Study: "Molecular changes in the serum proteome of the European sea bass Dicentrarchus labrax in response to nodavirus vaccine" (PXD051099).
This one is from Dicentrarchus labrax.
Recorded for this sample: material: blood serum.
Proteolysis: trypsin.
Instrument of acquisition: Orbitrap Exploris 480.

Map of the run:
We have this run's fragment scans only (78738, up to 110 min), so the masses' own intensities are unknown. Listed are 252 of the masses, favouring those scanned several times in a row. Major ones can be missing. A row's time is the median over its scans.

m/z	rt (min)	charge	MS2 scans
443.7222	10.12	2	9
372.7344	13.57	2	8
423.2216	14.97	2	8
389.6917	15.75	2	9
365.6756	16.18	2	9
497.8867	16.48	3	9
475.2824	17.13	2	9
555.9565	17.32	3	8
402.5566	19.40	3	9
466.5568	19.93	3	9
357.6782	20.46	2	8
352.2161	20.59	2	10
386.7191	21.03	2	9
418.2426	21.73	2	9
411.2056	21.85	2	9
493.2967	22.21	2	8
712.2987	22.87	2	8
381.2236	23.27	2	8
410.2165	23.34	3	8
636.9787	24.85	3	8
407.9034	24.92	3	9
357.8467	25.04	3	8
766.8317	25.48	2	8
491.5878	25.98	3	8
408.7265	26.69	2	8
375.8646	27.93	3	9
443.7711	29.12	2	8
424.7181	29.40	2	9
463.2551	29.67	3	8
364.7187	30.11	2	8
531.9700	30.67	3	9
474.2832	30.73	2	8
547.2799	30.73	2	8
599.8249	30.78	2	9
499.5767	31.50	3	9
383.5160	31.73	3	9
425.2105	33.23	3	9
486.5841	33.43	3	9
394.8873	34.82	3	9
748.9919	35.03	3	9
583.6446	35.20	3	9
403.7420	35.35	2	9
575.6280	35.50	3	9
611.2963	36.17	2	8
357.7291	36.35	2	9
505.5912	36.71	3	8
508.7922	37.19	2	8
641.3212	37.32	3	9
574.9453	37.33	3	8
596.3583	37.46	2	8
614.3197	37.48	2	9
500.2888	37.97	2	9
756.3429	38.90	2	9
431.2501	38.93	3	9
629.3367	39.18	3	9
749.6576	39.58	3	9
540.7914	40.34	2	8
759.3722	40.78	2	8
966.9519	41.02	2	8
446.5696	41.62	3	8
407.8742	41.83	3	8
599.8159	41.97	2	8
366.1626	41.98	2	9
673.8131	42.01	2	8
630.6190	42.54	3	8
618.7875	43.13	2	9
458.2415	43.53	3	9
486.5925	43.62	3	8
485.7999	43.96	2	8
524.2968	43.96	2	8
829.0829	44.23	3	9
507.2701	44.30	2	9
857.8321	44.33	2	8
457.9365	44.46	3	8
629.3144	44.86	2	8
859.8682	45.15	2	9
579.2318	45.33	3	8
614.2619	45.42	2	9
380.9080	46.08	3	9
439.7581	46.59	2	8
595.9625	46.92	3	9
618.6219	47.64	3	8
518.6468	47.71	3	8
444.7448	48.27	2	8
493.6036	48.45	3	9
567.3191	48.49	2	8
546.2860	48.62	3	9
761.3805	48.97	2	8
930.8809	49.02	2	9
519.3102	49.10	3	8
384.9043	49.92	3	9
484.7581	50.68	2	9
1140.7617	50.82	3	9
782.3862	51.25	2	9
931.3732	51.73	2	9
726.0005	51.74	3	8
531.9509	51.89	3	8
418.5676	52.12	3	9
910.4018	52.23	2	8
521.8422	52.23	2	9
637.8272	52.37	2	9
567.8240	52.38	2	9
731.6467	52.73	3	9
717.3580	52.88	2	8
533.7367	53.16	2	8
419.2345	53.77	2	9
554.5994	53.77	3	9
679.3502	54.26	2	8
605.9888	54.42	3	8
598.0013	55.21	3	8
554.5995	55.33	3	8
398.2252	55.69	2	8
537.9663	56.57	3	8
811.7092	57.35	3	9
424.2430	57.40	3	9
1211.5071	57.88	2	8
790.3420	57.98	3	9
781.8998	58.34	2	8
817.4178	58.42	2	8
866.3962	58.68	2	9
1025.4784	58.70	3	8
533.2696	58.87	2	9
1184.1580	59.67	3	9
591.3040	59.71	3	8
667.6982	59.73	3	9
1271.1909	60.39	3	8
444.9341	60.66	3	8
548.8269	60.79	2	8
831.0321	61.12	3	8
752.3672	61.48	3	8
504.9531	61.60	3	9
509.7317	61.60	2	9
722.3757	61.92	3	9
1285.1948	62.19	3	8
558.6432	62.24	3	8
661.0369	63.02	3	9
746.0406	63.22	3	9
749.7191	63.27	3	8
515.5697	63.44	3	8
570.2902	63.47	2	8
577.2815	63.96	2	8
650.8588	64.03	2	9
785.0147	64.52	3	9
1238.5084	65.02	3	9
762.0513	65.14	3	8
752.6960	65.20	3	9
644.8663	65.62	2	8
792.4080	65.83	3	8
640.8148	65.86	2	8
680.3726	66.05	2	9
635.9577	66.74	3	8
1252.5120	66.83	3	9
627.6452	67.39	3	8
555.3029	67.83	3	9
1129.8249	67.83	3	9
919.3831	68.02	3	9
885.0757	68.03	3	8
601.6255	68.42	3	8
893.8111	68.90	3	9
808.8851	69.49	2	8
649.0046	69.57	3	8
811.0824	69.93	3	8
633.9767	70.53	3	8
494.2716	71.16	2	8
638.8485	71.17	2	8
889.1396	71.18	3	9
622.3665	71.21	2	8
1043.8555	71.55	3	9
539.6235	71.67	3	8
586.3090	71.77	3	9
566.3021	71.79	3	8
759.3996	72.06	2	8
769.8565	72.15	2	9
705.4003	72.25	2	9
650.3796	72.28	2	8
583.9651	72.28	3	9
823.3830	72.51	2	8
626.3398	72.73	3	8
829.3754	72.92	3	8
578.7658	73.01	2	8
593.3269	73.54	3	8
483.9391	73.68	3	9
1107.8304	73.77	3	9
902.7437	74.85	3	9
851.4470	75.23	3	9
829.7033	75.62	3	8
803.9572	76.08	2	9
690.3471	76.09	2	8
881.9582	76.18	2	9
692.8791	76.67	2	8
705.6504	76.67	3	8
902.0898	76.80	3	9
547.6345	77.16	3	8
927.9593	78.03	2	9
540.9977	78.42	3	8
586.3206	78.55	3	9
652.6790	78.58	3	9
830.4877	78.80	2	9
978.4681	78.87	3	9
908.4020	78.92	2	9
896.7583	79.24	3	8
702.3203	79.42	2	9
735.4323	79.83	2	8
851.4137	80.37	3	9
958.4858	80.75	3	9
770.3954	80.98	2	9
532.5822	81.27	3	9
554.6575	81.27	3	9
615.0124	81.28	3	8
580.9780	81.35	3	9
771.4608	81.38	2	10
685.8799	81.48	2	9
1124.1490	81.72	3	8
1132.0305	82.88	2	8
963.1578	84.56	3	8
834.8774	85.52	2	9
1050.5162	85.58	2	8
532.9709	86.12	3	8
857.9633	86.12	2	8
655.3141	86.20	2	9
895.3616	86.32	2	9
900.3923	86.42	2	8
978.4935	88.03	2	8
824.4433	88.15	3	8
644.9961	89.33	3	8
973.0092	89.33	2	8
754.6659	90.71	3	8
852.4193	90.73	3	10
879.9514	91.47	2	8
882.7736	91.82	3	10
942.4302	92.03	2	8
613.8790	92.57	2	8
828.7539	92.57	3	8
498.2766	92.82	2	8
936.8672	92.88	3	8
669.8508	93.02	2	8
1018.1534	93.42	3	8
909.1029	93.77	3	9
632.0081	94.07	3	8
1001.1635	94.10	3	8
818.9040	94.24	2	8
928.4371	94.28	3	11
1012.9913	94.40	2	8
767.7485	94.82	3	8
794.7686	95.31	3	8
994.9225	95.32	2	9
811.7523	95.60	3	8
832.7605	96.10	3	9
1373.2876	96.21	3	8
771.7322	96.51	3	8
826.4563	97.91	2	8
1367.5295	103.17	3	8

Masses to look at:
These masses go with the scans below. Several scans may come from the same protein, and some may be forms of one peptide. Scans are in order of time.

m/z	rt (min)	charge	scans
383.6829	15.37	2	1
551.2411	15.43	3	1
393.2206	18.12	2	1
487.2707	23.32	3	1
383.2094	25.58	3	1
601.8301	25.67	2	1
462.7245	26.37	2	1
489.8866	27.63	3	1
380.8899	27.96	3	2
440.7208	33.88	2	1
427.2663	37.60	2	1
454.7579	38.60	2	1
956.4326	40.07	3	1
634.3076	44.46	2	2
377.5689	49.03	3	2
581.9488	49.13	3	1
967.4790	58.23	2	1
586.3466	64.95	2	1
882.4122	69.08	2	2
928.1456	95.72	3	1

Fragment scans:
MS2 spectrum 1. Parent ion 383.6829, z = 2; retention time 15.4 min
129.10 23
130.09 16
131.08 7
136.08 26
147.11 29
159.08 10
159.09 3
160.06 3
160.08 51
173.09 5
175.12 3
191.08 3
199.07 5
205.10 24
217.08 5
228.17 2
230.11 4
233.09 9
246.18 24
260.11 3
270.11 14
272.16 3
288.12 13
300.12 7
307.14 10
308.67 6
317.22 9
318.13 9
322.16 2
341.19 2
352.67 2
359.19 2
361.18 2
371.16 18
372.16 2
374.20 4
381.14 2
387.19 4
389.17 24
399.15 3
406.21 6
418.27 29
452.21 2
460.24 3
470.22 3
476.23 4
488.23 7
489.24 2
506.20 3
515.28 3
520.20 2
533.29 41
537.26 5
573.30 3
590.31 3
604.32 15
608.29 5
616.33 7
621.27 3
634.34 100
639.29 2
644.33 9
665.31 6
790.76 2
ID: TGAMVC(+57.02)K (99%)
Source protein: Complement component C7 (c7b, A0A8C4NZI5)
Ions assigned:
| m/z | ion |
|---|---|
| 147.11 | y1 |
| 129.10 | y1-H2O |
| 130.09 | y1-NH3 |
| 159.08 | b2 |
| 307.14 | y2 |
| 131.08 | a2 |
| 665.31 | y6 |
| 406.21 | y3 |
| 537.26 | y4 |
| 608.29 | y5 |
| 230.11 | b3 |

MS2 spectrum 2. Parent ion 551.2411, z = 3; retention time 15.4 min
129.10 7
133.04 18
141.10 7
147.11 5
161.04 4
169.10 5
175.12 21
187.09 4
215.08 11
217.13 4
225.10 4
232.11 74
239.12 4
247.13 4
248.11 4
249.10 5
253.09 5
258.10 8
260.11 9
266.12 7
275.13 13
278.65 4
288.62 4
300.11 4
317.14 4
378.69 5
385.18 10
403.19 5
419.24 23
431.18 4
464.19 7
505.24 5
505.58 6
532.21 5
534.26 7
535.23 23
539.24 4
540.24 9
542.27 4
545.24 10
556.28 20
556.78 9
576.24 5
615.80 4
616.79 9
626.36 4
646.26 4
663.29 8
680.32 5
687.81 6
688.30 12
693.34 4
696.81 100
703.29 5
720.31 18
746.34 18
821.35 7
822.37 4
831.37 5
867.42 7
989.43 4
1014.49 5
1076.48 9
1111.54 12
ID: C(+57.02)VC(+57.02)RPGTTGQAC(+57.02)ER (99%)
Source protein: Complement component C7 (c7b, A0A8C4NZI5)
Ions assigned:
| m/z | ion |
|---|---|
| 696.81 | y12^2+ |
| 232.11 | a2 |
| 535.23 | y4 |
| 175.12 | y1 |
| 720.31 | y6 |
| 746.34 | y13^2+ |
| 133.04 | a1 |
| 688.30 | y12-NH3^2+ |
| 545.24 | precursor-H2O^3+ |
| 1076.48 | y10 |
| 260.11 | b2 |
| 616.79 | y11^2+ |
| 663.29 | y5 |
| 821.35 | y7 |
| 464.19 | y3 |
| 687.81 | y12-H2O^2+ |
| 576.24 | b4 |
| 703.29 | y6-NH3 |
| 831.37 | b7 |
| 989.43 | b9 |
| 288.62 | b4^2+ |
| 646.26 | y5-NH3 |
| 317.14 | int(C(+57.02)R) |

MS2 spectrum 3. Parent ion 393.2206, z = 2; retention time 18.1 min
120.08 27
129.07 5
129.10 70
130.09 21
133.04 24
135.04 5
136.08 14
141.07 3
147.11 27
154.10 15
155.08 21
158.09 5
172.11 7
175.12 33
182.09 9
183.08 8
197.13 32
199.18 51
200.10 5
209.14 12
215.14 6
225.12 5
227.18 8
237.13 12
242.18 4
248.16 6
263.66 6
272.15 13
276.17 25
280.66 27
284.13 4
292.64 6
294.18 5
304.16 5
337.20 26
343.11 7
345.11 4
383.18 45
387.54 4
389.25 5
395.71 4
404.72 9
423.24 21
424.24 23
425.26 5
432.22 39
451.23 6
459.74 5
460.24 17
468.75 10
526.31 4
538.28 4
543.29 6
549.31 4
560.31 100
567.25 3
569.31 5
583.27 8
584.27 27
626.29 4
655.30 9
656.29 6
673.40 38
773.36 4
ID: HVMGITK (80%)
Source protein: Coagulation factor IX (f9a, A0A8P4GQN2), if the peptide is right
Ions assigned:
| m/z | ion |
|---|---|
| 129.10 | y1-H2O |
| 147.11 | y1 |
| 130.09 | y1-NH3 |
| 209.14 | a2 |
| 237.13 | b2 |
| 248.16 | y2 |
| 538.28 | b5 |
| 549.31 | y5 |

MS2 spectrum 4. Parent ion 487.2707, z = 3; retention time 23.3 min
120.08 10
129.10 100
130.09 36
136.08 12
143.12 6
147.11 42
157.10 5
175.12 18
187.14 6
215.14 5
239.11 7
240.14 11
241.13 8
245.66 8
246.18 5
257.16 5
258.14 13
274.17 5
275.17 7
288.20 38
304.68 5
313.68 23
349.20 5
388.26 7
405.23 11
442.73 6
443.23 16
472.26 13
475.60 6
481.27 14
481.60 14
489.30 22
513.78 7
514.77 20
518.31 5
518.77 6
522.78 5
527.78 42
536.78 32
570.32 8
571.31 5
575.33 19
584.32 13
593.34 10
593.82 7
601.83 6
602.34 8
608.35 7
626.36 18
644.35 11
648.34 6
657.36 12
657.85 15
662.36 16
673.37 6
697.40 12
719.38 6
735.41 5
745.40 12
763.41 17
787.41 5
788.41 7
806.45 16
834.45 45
ID: TRFLGSTAHTLQK (99%)
Source protein: Coagulation factor IX (f9a, A0A8P4GQN2)
Ions assigned:
| m/z | ion |
|---|---|
| 129.10 | y1-H2O |
| 834.45 | b8 |
| 527.78 | b10-H2O^2+ |
| 147.11 | y1 |
| 130.09 | y1-NH3 |
| 536.78 | b10^2+ |
| 313.68 | y5^2+ |
| 489.30 | y4 |
| 575.33 | b5 |
| 626.36 | y5 |
| 763.41 | b7 |
| 662.36 | b6 |
| 806.45 | a8 |
| 481.60 | precursor-NH3^3+ |
| 481.27 | precursor-H2O^3+ |
| 258.14 | y2-NH3 |
| 584.32 | b11-H2O^2+ |
| 697.40 | y6 |
| 745.40 | b7-H2O |
| 657.36 | b12^2+ |
| 405.23 | b3 |
| 644.35 | b6-H2O |
| 120.08 | imm(F) |
| 602.34 | y11^2+ isotope |
| 241.13 | b2-NH3 |
| 239.11 | int(HT) |
| 275.17 | y2 |
| 388.26 | y3 |
| 608.35 | y5-H2O |
| 187.14 | int(TL-CO) |
| 648.34 | b12-H2O^2+ |
| 601.83 | y11^2+ |
| 257.16 | y2-H2O |
| 349.20 | y6^2+ |
| 518.31 | b4 |
| 215.14 | int(TL) |
| 735.41 | a7 |
| 304.68 | y5-H2O^2+ |

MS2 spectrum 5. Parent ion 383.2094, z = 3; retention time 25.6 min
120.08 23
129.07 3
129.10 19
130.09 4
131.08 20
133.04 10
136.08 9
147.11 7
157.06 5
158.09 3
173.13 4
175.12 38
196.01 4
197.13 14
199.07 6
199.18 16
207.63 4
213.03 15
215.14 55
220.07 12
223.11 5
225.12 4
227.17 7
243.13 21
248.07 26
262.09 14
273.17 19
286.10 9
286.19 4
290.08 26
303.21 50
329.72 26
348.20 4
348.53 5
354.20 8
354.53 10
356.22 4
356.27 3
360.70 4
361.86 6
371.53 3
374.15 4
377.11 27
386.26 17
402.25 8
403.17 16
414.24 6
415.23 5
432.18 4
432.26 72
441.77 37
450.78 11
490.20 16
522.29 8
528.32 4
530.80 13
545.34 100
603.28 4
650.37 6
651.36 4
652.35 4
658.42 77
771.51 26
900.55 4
ID: SC(+57.02)EIIIEKR (99%)
Source protein: Coagulation factor IX (f9a, A0A8P4GQN2)
Ions assigned:
| m/z | ion |
|---|---|
| 545.34 | y4 |
| 658.42 | y5 |
| 432.26 | y3 |
| 215.14 | int(EI-CO) |
| 303.21 | y2 |
| 175.12 | y1 |
| 441.77 | y7-H2O^2+ |
| 377.11 | b3 |
| 248.07 | b2 |
| 771.51 | y6 |
| 329.72 | y5^2+ |
| 290.08 | int(C(+57.02)E) |
| 243.13 | int(EI) |
| 273.17 | y4^2+ |
| 386.26 | y6^2+ |
| 490.20 | b4 |
| 199.18 | int(II-CO) |
| 403.17 | int(C(+57.02)EI) |
| 262.09 | int(C(+57.02)E-CO) |
| 530.80 | y8^2+ |
| 220.07 | a2 |
| 450.78 | y7^2+ |
| 133.04 | imm(C(cam)) |
| 354.53 | y8^3+ isotope |
| 354.20 | y8^3+ |
| 227.17 | int(II) |
| 414.24 | y3-H2O |
| 415.23 | y3-NH3 |
| 900.55 | y7 |
| 286.19 | y2-NH3 |
| 603.28 | b5 |
| 207.63 | y3-H2O^2+ |
| 225.12 | int(EI-H2O) |
| 356.22 | int(EII) |
| 528.32 | y4-NH3 |
| 158.09 | y1-NH3 |

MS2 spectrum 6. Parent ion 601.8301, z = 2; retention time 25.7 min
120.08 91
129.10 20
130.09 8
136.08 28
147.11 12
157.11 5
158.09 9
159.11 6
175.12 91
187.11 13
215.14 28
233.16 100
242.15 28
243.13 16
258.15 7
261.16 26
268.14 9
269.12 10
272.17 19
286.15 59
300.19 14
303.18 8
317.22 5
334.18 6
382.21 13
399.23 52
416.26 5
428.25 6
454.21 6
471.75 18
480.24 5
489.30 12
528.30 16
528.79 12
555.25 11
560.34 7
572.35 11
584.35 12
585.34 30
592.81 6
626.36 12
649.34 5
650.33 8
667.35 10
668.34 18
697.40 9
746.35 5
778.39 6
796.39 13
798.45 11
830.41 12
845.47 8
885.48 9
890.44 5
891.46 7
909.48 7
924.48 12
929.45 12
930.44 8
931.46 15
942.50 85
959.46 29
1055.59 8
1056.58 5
Compared with scan 4, this peptide measures about 257.14 Da lighter. Shared peaks include scan 4's y1, y4, y5 and y6. Moved by the same mass: scan 4's b4 to 261.16 (b2 here).
ID: FLGSTAHTLQK (99%)
Source protein: Coagulation factor IX (f9a, A0A8P4GQN2)
Ions assigned:
| m/z | ion |
|---|---|
| 233.16 | a2 |
| 120.08 | imm(F) |
| 942.50 | y9 |
| 261.16 | b2 |
| 129.10 | y1-H2O |
| 471.75 | y9^2+ |
| 528.30 | y10^2+ |
| 147.11 | y1 |
| 489.30 | y4 |
| 626.36 | y5 |
| 924.48 | y9-H2O |
| 798.45 | y7 |
| 697.40 | y6 |
| 885.48 | y8 |
| 130.09 | y1-NH3 |
| 1055.59 | y10 |
| 258.15 | y2-NH3 |

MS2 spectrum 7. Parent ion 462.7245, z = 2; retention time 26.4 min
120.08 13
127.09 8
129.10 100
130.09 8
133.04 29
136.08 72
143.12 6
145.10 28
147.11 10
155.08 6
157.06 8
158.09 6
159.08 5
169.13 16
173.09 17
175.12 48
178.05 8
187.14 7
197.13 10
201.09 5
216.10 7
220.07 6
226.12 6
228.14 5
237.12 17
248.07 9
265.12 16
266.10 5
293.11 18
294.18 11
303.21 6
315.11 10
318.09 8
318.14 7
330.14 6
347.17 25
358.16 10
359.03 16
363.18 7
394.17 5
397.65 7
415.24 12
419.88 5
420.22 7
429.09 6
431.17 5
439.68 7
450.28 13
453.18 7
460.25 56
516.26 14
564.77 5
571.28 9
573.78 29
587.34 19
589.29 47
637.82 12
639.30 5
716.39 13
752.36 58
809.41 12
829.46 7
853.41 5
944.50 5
ID: ATYEIGDR (99%)
Source protein: Complement component C7 (c7b, A0A8C4NZI5)
Ions assigned:
| m/z | ion |
|---|---|
| 136.08 | imm(Y) |
| 752.36 | y6 |
| 460.25 | y4 |
| 175.12 | y1 |
| 589.29 | y5 |
| 145.10 | a2 |
| 347.17 | y3 |
| 173.09 | b2 |
| 571.28 | y5-H2O |
| 318.14 | b3-H2O |
| 158.09 | y1-NH3 |
| 330.14 | y3-NH3 |
| 155.08 | b2-H2O |
| 853.41 | y7 |

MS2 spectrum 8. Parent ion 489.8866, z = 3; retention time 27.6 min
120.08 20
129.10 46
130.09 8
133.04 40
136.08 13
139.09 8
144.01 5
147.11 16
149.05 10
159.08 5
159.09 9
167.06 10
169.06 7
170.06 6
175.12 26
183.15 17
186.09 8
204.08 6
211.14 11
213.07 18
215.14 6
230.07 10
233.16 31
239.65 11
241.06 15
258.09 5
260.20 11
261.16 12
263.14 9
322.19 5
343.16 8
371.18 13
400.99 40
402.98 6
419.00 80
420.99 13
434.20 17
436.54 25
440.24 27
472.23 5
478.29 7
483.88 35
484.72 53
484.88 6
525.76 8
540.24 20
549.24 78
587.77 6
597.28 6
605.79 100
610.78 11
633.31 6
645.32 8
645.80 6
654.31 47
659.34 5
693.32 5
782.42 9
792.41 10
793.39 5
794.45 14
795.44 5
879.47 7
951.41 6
ID: C(+57.02)PLETGC(+57.02)GDRFR (99%)
Source protein: Complement component C7 (c7b, A0A8C4NZI5)
Ions assigned:
| m/z | ion |
|---|---|
| 605.79 | y10^2+ |
| 549.24 | y9^2+ |
| 484.72 | y8^2+ |
| 654.31 | y11^2+ |
| 133.04 | a1 |
| 483.88 | precursor-H2O^3+ |
| 175.12 | y1 |
| 436.54 | y11^3+ |
| 120.08 | imm(F) |
| 540.24 | y9-H2O^2+ |
| 434.20 | y7^2+ |
| 183.15 | int(PL-CO) |
| 371.18 | b3 |
| 211.14 | int(PL) |
| 239.65 | y3^2+ |
| 478.29 | y3 |
| 633.31 | y5-NH3 |
| 645.80 | y11-NH3^2+ |
| 597.28 | y10-NH3^2+ |
| 951.41 | y8-NH3 |
| 258.09 | b2 |
| 322.19 | y2 |
| 159.08 | int(TG) |

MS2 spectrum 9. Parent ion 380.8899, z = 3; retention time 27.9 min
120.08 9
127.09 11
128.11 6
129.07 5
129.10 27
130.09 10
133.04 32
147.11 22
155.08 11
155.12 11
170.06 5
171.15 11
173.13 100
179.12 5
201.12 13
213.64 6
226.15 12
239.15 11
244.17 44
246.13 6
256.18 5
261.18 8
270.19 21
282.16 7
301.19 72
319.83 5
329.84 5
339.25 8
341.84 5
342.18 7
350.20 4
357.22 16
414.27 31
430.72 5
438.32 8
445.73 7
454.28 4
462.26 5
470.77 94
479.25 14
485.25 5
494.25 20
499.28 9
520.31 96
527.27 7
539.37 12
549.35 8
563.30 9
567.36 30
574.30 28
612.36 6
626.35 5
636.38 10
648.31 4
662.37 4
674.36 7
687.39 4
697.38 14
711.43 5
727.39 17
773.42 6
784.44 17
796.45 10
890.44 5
ID: TVRPIC(+57.02)IGPK (99%)
Source protein: Coagulation factor IX (f9a, A0A8P4GQN2)
Ions assigned:
| m/z | ion |
|---|---|
| 173.13 | a2 |
| 520.31 | y9^2+ |
| 470.77 | y8^2+ |
| 301.19 | y3 |
| 244.17 | y2 |
| 133.04 | imm(C(cam)) |
| 414.27 | y4 |
| 567.36 | b5 |
| 574.30 | y5 |
| 129.10 | y1-H2O |
| 147.11 | y1 |
| 727.39 | b6 |
| 784.44 | y7 |
| 357.22 | b3 |
| 201.12 | b2 |
| 226.15 | y2-H2O |
| 539.37 | a5 |
| 127.09 | int(GP-CO) |
| 155.08 | int(GP) |
| 130.09 | y1-NH3 |
| 549.35 | b5-H2O |
| 527.27 | int(RPIC(+57.02)) |
| 256.18 | int(VR) |
| 179.12 | b3^2+ |
| 462.26 | y8-NH3^2+ |
| 687.39 | y6 |
| 454.28 | b4 |

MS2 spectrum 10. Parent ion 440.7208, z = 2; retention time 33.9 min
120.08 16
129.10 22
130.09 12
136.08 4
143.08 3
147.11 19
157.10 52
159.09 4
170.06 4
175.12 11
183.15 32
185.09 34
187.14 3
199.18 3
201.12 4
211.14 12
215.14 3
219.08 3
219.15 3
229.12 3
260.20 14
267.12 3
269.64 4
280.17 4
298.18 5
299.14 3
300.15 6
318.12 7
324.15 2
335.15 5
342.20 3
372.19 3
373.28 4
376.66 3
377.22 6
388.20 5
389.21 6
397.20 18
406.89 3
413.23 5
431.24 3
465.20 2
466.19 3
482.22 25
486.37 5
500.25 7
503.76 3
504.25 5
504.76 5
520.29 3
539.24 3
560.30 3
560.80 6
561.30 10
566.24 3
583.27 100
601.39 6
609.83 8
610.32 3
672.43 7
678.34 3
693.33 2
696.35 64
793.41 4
ID: SPITFC(+57.02)R (99%)
Source protein: Coagulation factor IX (f9a, A0A8P4GQN2)
Ions assigned:
| m/z | ion |
|---|---|
| 583.27 | y4 |
| 696.35 | y5 |
| 157.10 | a2 |
| 185.09 | b2 |
| 183.15 | int(PI-CO) |
| 482.22 | y3 |
| 397.20 | y6^2+ |
| 120.08 | imm(F) |
| 211.14 | int(PI) |
| 175.12 | y1 |
| 318.12 | y2-NH3 |
| 388.20 | y6-H2O^2+ |
| 335.15 | y2 |
| 298.18 | b3 |
| 793.41 | y6 |
| 280.17 | b3-H2O |
| 566.24 | y4-NH3 |
| 187.14 | int(IT-CO) |
| 678.34 | y5-H2O |
| 215.14 | int(IT) |
Probable second peptide in the scan: KDQQM(+15.99)ADLILK (3+, m/z 440.24): y1 147.11, y2 260.20, b3 372.19, y3 373.28, y4 486.37, b4 500.25, y5 601.39, y6 672.43

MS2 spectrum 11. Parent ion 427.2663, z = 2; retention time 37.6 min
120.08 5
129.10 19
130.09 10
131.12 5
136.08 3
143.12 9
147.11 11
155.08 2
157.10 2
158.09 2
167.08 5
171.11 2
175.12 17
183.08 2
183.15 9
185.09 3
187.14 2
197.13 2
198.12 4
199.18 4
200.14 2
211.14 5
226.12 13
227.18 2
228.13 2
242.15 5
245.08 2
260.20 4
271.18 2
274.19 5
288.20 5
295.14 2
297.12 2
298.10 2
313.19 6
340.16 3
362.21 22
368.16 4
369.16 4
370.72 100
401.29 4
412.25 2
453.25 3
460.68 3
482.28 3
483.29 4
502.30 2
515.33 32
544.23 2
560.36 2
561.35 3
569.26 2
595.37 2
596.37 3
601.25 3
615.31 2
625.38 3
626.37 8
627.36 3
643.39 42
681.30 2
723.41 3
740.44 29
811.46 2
ID: LPQNILR (99%)
Source protein: Complement component C7 (c7b, A0A8C4NZI5)
Ions assigned:
| m/z | ion |
|---|---|
| 370.72 | y6^2+ |
| 643.39 | y5 |
| 515.33 | y4 |
| 740.44 | y6 |
| 362.21 | y6-NH3^2+ |
| 175.12 | y1 |
| 226.12 | int(PQ) |
| 183.15 | a2 |
| 626.37 | y5-NH3 |
| 288.20 | y2 |
| 211.14 | b2 |
| 198.12 | int(PQ-CO) |
| 401.29 | y3 |
| 199.18 | int(IL-CO) |
| 453.25 | b4 |
| 723.41 | y6-NH3 |
| 340.16 | int(PQN) |
| 228.13 | int(NI) |
| 271.18 | y2-NH3 |
| 227.18 | int(IL) |
| 158.09 | y1-NH3 |
| 200.14 | int(NI-CO) |

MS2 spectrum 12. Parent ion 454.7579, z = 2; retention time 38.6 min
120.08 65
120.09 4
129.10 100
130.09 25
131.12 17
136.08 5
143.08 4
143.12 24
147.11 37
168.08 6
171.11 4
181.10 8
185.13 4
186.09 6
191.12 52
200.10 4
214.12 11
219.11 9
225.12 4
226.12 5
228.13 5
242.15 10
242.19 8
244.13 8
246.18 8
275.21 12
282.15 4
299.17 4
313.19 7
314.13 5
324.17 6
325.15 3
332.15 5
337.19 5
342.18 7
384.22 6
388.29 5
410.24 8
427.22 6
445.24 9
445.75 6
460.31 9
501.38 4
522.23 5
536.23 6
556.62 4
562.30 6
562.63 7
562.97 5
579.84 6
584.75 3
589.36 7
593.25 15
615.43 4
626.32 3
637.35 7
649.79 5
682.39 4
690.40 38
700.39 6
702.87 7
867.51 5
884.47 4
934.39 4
ID: AFTETLVK (95%)
Source protein: Coagulation factor IX (f9a, A0A8P4GQN2)
Ions assigned:
| m/z | ion |
|---|---|
| 129.10 | y1-H2O |
| 120.08 | imm(F) |
| 191.12 | a2 |
| 690.40 | y6 |
| 147.11 | y1 |
| 130.09 | y1-NH3 |
| 460.31 | y4 |
| 219.11 | b2 |
| 410.24 | y7-H2O^2+ |
| 246.18 | y2 |
| 589.36 | y5 |
| 445.75 | precursor-H2O^2+ |

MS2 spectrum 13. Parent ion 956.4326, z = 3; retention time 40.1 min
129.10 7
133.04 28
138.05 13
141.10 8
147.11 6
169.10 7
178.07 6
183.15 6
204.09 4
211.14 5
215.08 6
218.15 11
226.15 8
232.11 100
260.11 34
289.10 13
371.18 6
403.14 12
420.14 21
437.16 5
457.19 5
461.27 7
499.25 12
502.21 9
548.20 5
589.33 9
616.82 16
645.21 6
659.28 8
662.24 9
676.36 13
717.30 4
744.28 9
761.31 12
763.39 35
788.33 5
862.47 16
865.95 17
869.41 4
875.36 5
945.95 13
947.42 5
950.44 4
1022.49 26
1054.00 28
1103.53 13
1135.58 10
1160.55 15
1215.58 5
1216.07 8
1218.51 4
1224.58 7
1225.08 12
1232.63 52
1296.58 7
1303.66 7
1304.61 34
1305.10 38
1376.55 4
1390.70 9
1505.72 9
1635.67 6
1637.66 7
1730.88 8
ID: C(+57.02)VC(+57.02)QNVSEC(+57.02)PKDSAPLC(+57.02)VSSGAGSVAK (99%)
Source protein: Complement component C7 (c7b, A0A8C4NZI5)
Ions assigned:
| m/z | ion |
|---|---|
| 232.11 | a2 |
| 1232.63 | y13 |
| 763.39 | y9 |
| 1304.61 | y25^2+ |
| 260.11 | b2 |
| 1054.00 | y21^2+ |
| 133.04 | a1 |
| 1022.49 | y11 |
| 420.14 | b3 |
| 865.95 | y18^2+ |
| 862.47 | y10 |
| 616.82 | y13^2+ |
| 1160.55 | y23^2+ |
| 676.36 | y8 |
| 1103.53 | y22^2+ |
| 289.10 | int(C(+57.02)Q) |
| 945.95 | y19^2+ |
| 499.25 | int(PKDSA) |
| 761.31 | b6 |
| 1225.08 | y24^2+ isotope |
| 403.14 | int(C(+57.02)QN) |
| 218.15 | y2 |
| 1135.58 | y12 |
| 589.33 | y7 |
| 662.24 | b5 |
| 502.21 | int(VC(+57.02)QN) |
| 1390.70 | y15 |
| 744.28 | b6-NH3 |
| 1505.72 | y16 |
| 1216.07 | y24-NH3^2+ |
| 141.10 | int(AP-CO) |
| 226.15 | int(PK) |
| 1730.88 | y18 |
| 129.10 | y1-H2O |
| 1224.58 | y24^2+ |
| 169.10 | int(AP) |
| 461.27 | y5 |
| 1303.66 | y14 |
| 371.18 | int(PLC(+57.02)) |
| 183.15 | int(PL-CO) |
| 1635.67 | b14 |
| 645.21 | b5-NH3 |
| 147.11 | y1 |
| 211.14 | int(PL) |
| 548.20 | b4 |
| 1215.58 | y24-H2O^2+ |
| 950.44 | precursor-H2O^3+ |

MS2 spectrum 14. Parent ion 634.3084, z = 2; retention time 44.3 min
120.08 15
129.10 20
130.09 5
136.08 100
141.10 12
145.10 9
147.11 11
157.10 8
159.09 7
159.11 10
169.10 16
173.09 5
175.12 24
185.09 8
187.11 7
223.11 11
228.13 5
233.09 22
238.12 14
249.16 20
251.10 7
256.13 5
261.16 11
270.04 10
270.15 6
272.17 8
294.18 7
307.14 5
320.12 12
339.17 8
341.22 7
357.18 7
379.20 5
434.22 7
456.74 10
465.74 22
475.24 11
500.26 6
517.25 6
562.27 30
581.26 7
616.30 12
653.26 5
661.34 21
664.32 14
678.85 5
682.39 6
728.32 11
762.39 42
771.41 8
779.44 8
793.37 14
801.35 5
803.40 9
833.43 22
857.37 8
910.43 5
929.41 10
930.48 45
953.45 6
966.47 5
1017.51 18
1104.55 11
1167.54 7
ID: YSSPATVSGWGR (99%)
Source protein: Coagulation factor IX (f9a, A0A8P4GQN2)
Ions assigned:
| m/z | ion |
|---|---|
| 136.08 | imm(Y) |
| 930.48 | y9 |
| 762.39 | y7 |
| 562.27 | y5 |
| 175.12 | y1 |
| 465.74 | y9^2+ |
| 233.09 | b2-H2O |
| 833.43 | y8 |
| 661.34 | y6 |
| 1017.51 | y10 |
| 169.10 | int(PA) |
| 793.37 | b8 |
| 238.12 | int(SPA-H2O) |
| 141.10 | int(PA-CO) |
| 320.12 | b3-H2O |
| 223.11 | a2 |
| 475.24 | y4 |
| 1104.55 | y11 |
| 159.11 | int(VS-CO) |
| 456.74 | y9-H2O^2+ |
| 145.10 | int(AT-CO) |
| 185.09 | int(SP) |
| 157.10 | int(SP-CO) |
| 187.11 | int(VS) |
| 251.10 | b2 |
| 357.18 | int(SPAT) |
| 159.09 | imm(W) |
| 270.15 | int(PAT) |
| 500.26 | y10-H2O^2+ |
| 173.09 | int(AT) |
| 256.13 | int(SPA) |
Probable second peptide in the scan: LYSAHNDQLEFM(+15.99)C(+57.02)VR (3+, m/z 633.62): y3 434.22, y4 581.26, y5 728.32, b7 801.35, y6 857.37, b8 929.41

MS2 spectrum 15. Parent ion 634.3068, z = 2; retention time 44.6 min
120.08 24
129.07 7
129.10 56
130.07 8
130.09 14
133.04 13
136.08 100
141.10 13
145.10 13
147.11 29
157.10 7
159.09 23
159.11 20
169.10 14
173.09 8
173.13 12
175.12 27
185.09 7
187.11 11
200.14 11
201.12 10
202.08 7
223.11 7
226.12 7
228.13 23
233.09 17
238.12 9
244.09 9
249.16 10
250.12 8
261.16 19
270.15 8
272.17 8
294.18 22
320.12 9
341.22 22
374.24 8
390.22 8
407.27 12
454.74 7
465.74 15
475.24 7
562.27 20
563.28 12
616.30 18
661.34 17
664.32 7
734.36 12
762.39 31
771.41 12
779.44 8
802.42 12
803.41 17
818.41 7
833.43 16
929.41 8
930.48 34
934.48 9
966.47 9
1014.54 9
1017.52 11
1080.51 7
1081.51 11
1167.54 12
The same precursor as scan 14 and at about the same time. The peaks in common include scan 14's y4, y5, y6, y7, y8, y9, y9^2+ and y10.
ID: YSSPATVSGWGR (99%)
Source protein: Coagulation factor IX (f9a, A0A8P4GQN2)
Ions assigned:
| m/z | ion |
|---|---|
| 136.08 | imm(Y) |
| 930.48 | y9 |
| 762.39 | y7 |
| 175.12 | y1 |
| 159.09 | imm(W) |
| 562.27 | y5 |
| 661.34 | y6 |
| 233.09 | b2-H2O |
| 833.43 | y8 |
| 465.74 | y9^2+ |
| 1017.52 | y10 |
| 320.12 | b3-H2O |
| 270.15 | int(PAT) |
| 223.11 | a2 |
| 475.24 | y4 |

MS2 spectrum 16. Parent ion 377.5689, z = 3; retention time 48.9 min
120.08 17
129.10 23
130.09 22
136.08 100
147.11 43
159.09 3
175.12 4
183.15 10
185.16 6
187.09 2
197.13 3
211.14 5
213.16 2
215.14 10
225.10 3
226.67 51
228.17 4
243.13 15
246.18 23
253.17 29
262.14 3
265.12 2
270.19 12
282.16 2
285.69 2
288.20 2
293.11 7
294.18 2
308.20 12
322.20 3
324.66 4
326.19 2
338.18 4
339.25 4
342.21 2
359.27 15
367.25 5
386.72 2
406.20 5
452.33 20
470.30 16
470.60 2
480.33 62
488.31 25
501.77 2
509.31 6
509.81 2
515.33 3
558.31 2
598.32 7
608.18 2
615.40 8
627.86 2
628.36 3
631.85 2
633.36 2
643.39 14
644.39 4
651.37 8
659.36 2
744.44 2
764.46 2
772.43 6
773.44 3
ID: LRPLYELVK (99%)
Source protein: Complement component C7 (c7b, A0A8C4NZI5)
Ions assigned:
| m/z | ion |
|---|---|
| 136.08 | imm(Y) |
| 480.33 | b4 |
| 147.11 | y1 |
| 253.17 | b2-NH3 |
| 488.31 | y4 |
| 246.18 | y2 |
| 129.10 | y1-H2O |
| 130.09 | y1-NH3 |
| 452.33 | a4 |
| 470.30 | y4-H2O |
| 359.27 | y3 |
| 243.13 | int(EL) |
| 643.39 | b5 |
| 270.19 | b2 |
| 183.15 | int(PL-CO) |
| 215.14 | int(EL-CO) |
| 615.40 | a5 |
| 651.37 | y5 |
| 293.11 | int(YE) |
| 772.43 | b6 |
| 185.16 | int(LV-CO) |
| 509.31 | y8^2+ |
| 211.14 | int(PL) |
| 406.20 | int(LYE) |
| 367.25 | b3 |
| 339.25 | a3 |
| 228.17 | y2-H2O |
| 175.12 | b3-H2O^2+ |
| 322.20 | b5^2+ |
| 744.44 | a6 |
| 213.16 | int(LV) |
| 265.12 | int(YE-CO) |
| 764.46 | y6 |
| 386.72 | b6^2+ |
| 326.19 | y5^2+ |
| 633.36 | y5-H2O |

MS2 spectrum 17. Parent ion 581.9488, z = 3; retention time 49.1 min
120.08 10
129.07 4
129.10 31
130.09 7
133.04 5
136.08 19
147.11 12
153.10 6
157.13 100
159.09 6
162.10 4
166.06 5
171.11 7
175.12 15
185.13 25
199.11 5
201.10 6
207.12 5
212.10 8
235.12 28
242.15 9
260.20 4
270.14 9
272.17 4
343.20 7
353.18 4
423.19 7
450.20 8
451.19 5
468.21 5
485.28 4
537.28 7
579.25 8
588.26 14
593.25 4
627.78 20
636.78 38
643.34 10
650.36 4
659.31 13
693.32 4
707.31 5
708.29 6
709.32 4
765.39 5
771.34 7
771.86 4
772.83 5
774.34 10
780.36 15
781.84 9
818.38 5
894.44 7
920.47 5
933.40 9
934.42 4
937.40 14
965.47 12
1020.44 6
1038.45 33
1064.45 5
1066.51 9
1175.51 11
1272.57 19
ID: ALSSLPHTYDYSAYR (99%)
Source protein: Complement component C7 (c7b, A0A8C4NZI5)
Ions assigned:
| m/z | ion |
|---|---|
| 157.13 | a2 |
| 636.78 | y10^2+ |
| 1038.45 | y8 |
| 235.12 | int(PH) |
| 185.13 | b2 |
| 627.78 | y10-H2O^2+ |
| 1272.57 | y10 |
| 136.08 | imm(Y) |
| 780.36 | y13^2+ |
| 175.12 | y1 |
| 937.40 | y7 |
| 588.26 | y9^2+ |
| 659.31 | y5 |
| 1175.51 | y9 |
| 774.34 | y6 |
| 579.25 | y9-H2O^2+ |
| 1020.44 | y8-H2O |
| 207.12 | int(PH-CO) |
| 693.32 | y11^2+ |

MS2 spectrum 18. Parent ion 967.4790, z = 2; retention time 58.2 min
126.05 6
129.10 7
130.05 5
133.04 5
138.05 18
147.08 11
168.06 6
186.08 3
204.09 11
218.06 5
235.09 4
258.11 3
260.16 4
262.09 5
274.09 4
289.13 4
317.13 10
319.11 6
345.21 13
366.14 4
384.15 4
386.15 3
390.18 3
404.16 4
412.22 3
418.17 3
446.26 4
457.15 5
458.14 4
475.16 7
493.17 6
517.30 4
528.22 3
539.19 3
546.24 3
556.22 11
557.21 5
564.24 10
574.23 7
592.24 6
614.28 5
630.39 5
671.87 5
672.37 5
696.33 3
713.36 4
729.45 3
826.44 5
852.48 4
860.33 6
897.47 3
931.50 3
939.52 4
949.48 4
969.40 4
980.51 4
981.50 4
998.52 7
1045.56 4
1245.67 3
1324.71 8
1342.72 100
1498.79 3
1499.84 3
ID: SSTC(+57.02)GVPSLNSDVIATPTK (99%)
Source protein: Complement component C7 (c7b, A0A8C4NZI5)
Ions assigned:
| m/z | ion |
|---|---|
| 1342.72 | y13 |
| 345.21 | y3 |
| 147.08 | a2 |
| 564.24 | a6 |
| 317.13 | int(C(+57.02)GV) |
| 1324.71 | y13-H2O |
| 574.23 | b6-H2O |
| 475.16 | b5-H2O |
| 129.10 | y1-H2O |
| 319.11 | int(TC(+57.02)G) |
| 493.17 | b5 |
| 592.24 | b6 |
| 672.37 | y13^2+ isotope |
| 630.39 | y6 |
| 614.28 | int(PSLNSD) |
| 671.87 | y13^2+ |
| 218.06 | int(C(+57.02)G) |
| 133.04 | imm(C(cam)) |
| 262.09 | int(TC(+57.02)) |
| 446.26 | y4 |
| 1045.56 | y10 |
| 517.30 | y5 |
| 1498.79 | y15 |
| 931.50 | y9 |
| 258.11 | b3-H2O |
| 729.45 | y7 |
| 412.22 | int(PSLN) |
| 418.17 | int(TC(+57.02)GV) |
| 1245.67 | y12 |

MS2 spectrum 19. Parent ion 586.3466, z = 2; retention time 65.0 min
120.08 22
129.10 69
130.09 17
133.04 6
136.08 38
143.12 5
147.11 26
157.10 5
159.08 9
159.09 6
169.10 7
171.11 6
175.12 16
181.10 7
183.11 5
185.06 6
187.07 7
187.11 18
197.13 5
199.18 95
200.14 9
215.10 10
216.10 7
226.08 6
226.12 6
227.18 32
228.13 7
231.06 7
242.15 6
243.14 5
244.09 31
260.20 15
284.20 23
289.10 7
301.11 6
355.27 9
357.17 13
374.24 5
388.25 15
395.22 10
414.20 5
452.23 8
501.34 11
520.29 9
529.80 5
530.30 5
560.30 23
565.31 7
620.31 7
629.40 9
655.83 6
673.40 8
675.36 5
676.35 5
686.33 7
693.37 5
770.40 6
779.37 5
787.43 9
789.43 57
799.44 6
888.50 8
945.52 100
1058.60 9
ID: LLGVC(+57.02)QLGALK (99%)
Source protein: Complement component C7 (c7b, A0A8C4NZI5)
Ions assigned:
| m/z | ion |
|---|---|
| 945.52 | y9 |
| 199.18 | a2 |
| 129.10 | y1-H2O |
| 789.43 | y7 |
| 227.18 | b2 |
| 147.11 | y1 |
| 284.20 | b3 |
| 130.09 | y1-NH3 |
| 260.20 | y2 |
| 388.25 | y4 |
| 501.34 | y5 |
| 395.22 | y7^2+ |
| 1058.60 | y10 |
| 629.40 | y6 |
| 888.50 | y8 |
| 289.10 | int(C(+57.02)Q) |
| 171.11 | int(LG) |
| 133.04 | imm(C(cam)) |
| 242.15 | int(QL) |
| 143.12 | int(LG-CO) |
| 157.10 | int(GV) |
| 529.80 | y10^2+ |
| 530.30 | y10^2+ isotope |

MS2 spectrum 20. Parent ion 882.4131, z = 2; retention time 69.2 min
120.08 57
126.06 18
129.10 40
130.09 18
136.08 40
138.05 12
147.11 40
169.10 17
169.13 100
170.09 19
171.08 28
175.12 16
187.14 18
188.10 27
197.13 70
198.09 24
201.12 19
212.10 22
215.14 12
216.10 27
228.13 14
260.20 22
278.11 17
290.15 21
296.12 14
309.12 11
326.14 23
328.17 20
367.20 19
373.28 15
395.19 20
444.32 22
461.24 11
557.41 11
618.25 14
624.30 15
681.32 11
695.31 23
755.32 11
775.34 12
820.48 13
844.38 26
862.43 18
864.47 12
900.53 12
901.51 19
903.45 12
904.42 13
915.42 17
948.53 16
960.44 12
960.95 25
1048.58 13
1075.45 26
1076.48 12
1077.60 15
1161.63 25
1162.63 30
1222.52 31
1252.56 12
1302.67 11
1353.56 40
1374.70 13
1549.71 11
ID: ITPVMFC(+57.02)AGYYNEAK (99%)
Source protein: Coagulation factor IX (f9a, A0A8P4GQN2)
Ions assigned:
| m/z | ion |
|---|---|
| 197.13 | b2-H2O |
| 120.08 | imm(F) |
| 136.08 | imm(Y) |
| 1353.56 | y11 |
| 147.11 | y1 |
| 129.10 | y1-H2O |
| 1222.52 | y10 |
| 844.38 | y7 |
| 1075.45 | y9 |
| 328.17 | int(PVM) |
| 201.12 | y2-NH3 |
| 130.09 | y1-NH3 |
| 187.14 | a2 |
| 915.42 | y8 |
| 624.30 | y5 |
| 775.34 | y13^2+ |
| 215.14 | b2 |
| 461.24 | y4 |

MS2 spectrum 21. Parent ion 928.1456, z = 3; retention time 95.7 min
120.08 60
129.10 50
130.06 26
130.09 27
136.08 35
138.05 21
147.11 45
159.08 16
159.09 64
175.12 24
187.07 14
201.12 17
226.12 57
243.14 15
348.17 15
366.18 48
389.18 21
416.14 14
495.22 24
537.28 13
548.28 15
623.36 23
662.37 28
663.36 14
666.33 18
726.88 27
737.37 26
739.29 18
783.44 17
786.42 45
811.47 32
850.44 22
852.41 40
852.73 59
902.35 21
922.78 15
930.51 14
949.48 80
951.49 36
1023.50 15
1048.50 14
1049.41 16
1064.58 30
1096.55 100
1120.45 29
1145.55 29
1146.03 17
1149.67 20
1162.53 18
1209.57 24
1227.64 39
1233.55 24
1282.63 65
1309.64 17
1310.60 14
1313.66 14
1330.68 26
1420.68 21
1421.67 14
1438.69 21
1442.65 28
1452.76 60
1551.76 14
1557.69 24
ID: NKVELAQFQNSAPQYLTLAEGFWK (99%)
Source protein: Complement component C7 (c7b, A0A8C4NZI5)
Ions assigned:
| m/z | ion |
|---|---|
| 159.09 | imm(W) |
| 120.08 | imm(F) |
| 1452.76 | y12 |
| 226.12 | b2-NH3 |
| 129.10 | y1-H2O |
| 147.11 | y1 |
| 1227.64 | y10 |
| 951.49 | y8 |
| 136.08 | imm(Y) |
| 1064.58 | y9 |
| 130.09 | y1-NH3 |
| 726.88 | y12^2+ |
| 737.37 | y6 |
| 1330.68 | b12 |
| 850.44 | y7 |
| 389.18 | int(PQY) |
| 666.33 | y5 |
| 783.44 | b7 |
| 1309.64 | b23-H2O^2+ |
| 243.14 | b2 |
| 930.51 | b8 |
| 1313.66 | b12-NH3 |
| 537.28 | y4 |
Probable second peptide in the scan: DLHEEDYFALIQFDDRIDSWQK (3+, m/z 928.44): b3 366.18, b4 495.22, y4 548.28, b6 739.29, b7 902.35, b9 1120.45, b10 1233.55

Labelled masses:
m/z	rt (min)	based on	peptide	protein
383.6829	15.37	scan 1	TGAMVC(+57.02)K	c7b
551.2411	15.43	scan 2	C(+57.02)VC(+57.02)RPGTTGQAC(+57.02)ER	c7b
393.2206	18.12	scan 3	HVMGITK (uncertain)	f9a, if the peptide is right
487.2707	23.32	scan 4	TRFLGSTAHTLQK	f9a
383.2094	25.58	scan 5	SC(+57.02)EIIIEKR	f9a
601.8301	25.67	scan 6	FLGSTAHTLQK	f9a
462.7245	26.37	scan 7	ATYEIGDR	c7b
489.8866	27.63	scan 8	C(+57.02)PLETGC(+57.02)GDRFR	c7b
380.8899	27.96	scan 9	TVRPIC(+57.02)IGPK	f9a
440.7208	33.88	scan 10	SPITFC(+57.02)R	f9a
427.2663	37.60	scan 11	LPQNILR	c7b
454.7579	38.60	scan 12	AFTETLVK	f9a
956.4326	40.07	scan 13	C(+57.02)VC(+57.02)QNVSEC(+57.02)PKDSAPLC(+57.02)VSSGAGSVAK	c7b
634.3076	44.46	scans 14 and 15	YSSPATVSGWGR	f9a
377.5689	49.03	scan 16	LRPLYELVK	c7b
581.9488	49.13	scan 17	ALSSLPHTYDYSAYR	c7b
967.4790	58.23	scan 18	SSTC(+57.02)GVPSLNSDVIATPTK	c7b
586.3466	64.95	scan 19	LLGVC(+57.02)QLGALK	c7b
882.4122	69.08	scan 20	ITPVMFC(+57.02)AGYYNEAK	f9a
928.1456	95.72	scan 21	NKVELAQFQNSAPQYLTLAEGFWK	c7b

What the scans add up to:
- Scans 1, 2, 7, 8, 11, 13, 16, 17, 18, 19 and 21: 11 peptides of Complement component C7 (c7b, A0A8C4NZI5). These scans cover residues 81-92, 180-186, 242-280, 409-417, 463-476, 609-642, 728-738 and 778-804 of its 831 residues.
- Scans 4, 5, 6, 9, 10, 12, 14, 15 and 20: 8 peptides of Coagulation factor IX (f9a, A0A8P4GQN2). These scans cover residues 132-140, 365-414 and 433-447 of its 517 residues. Scan 3 may belong here too.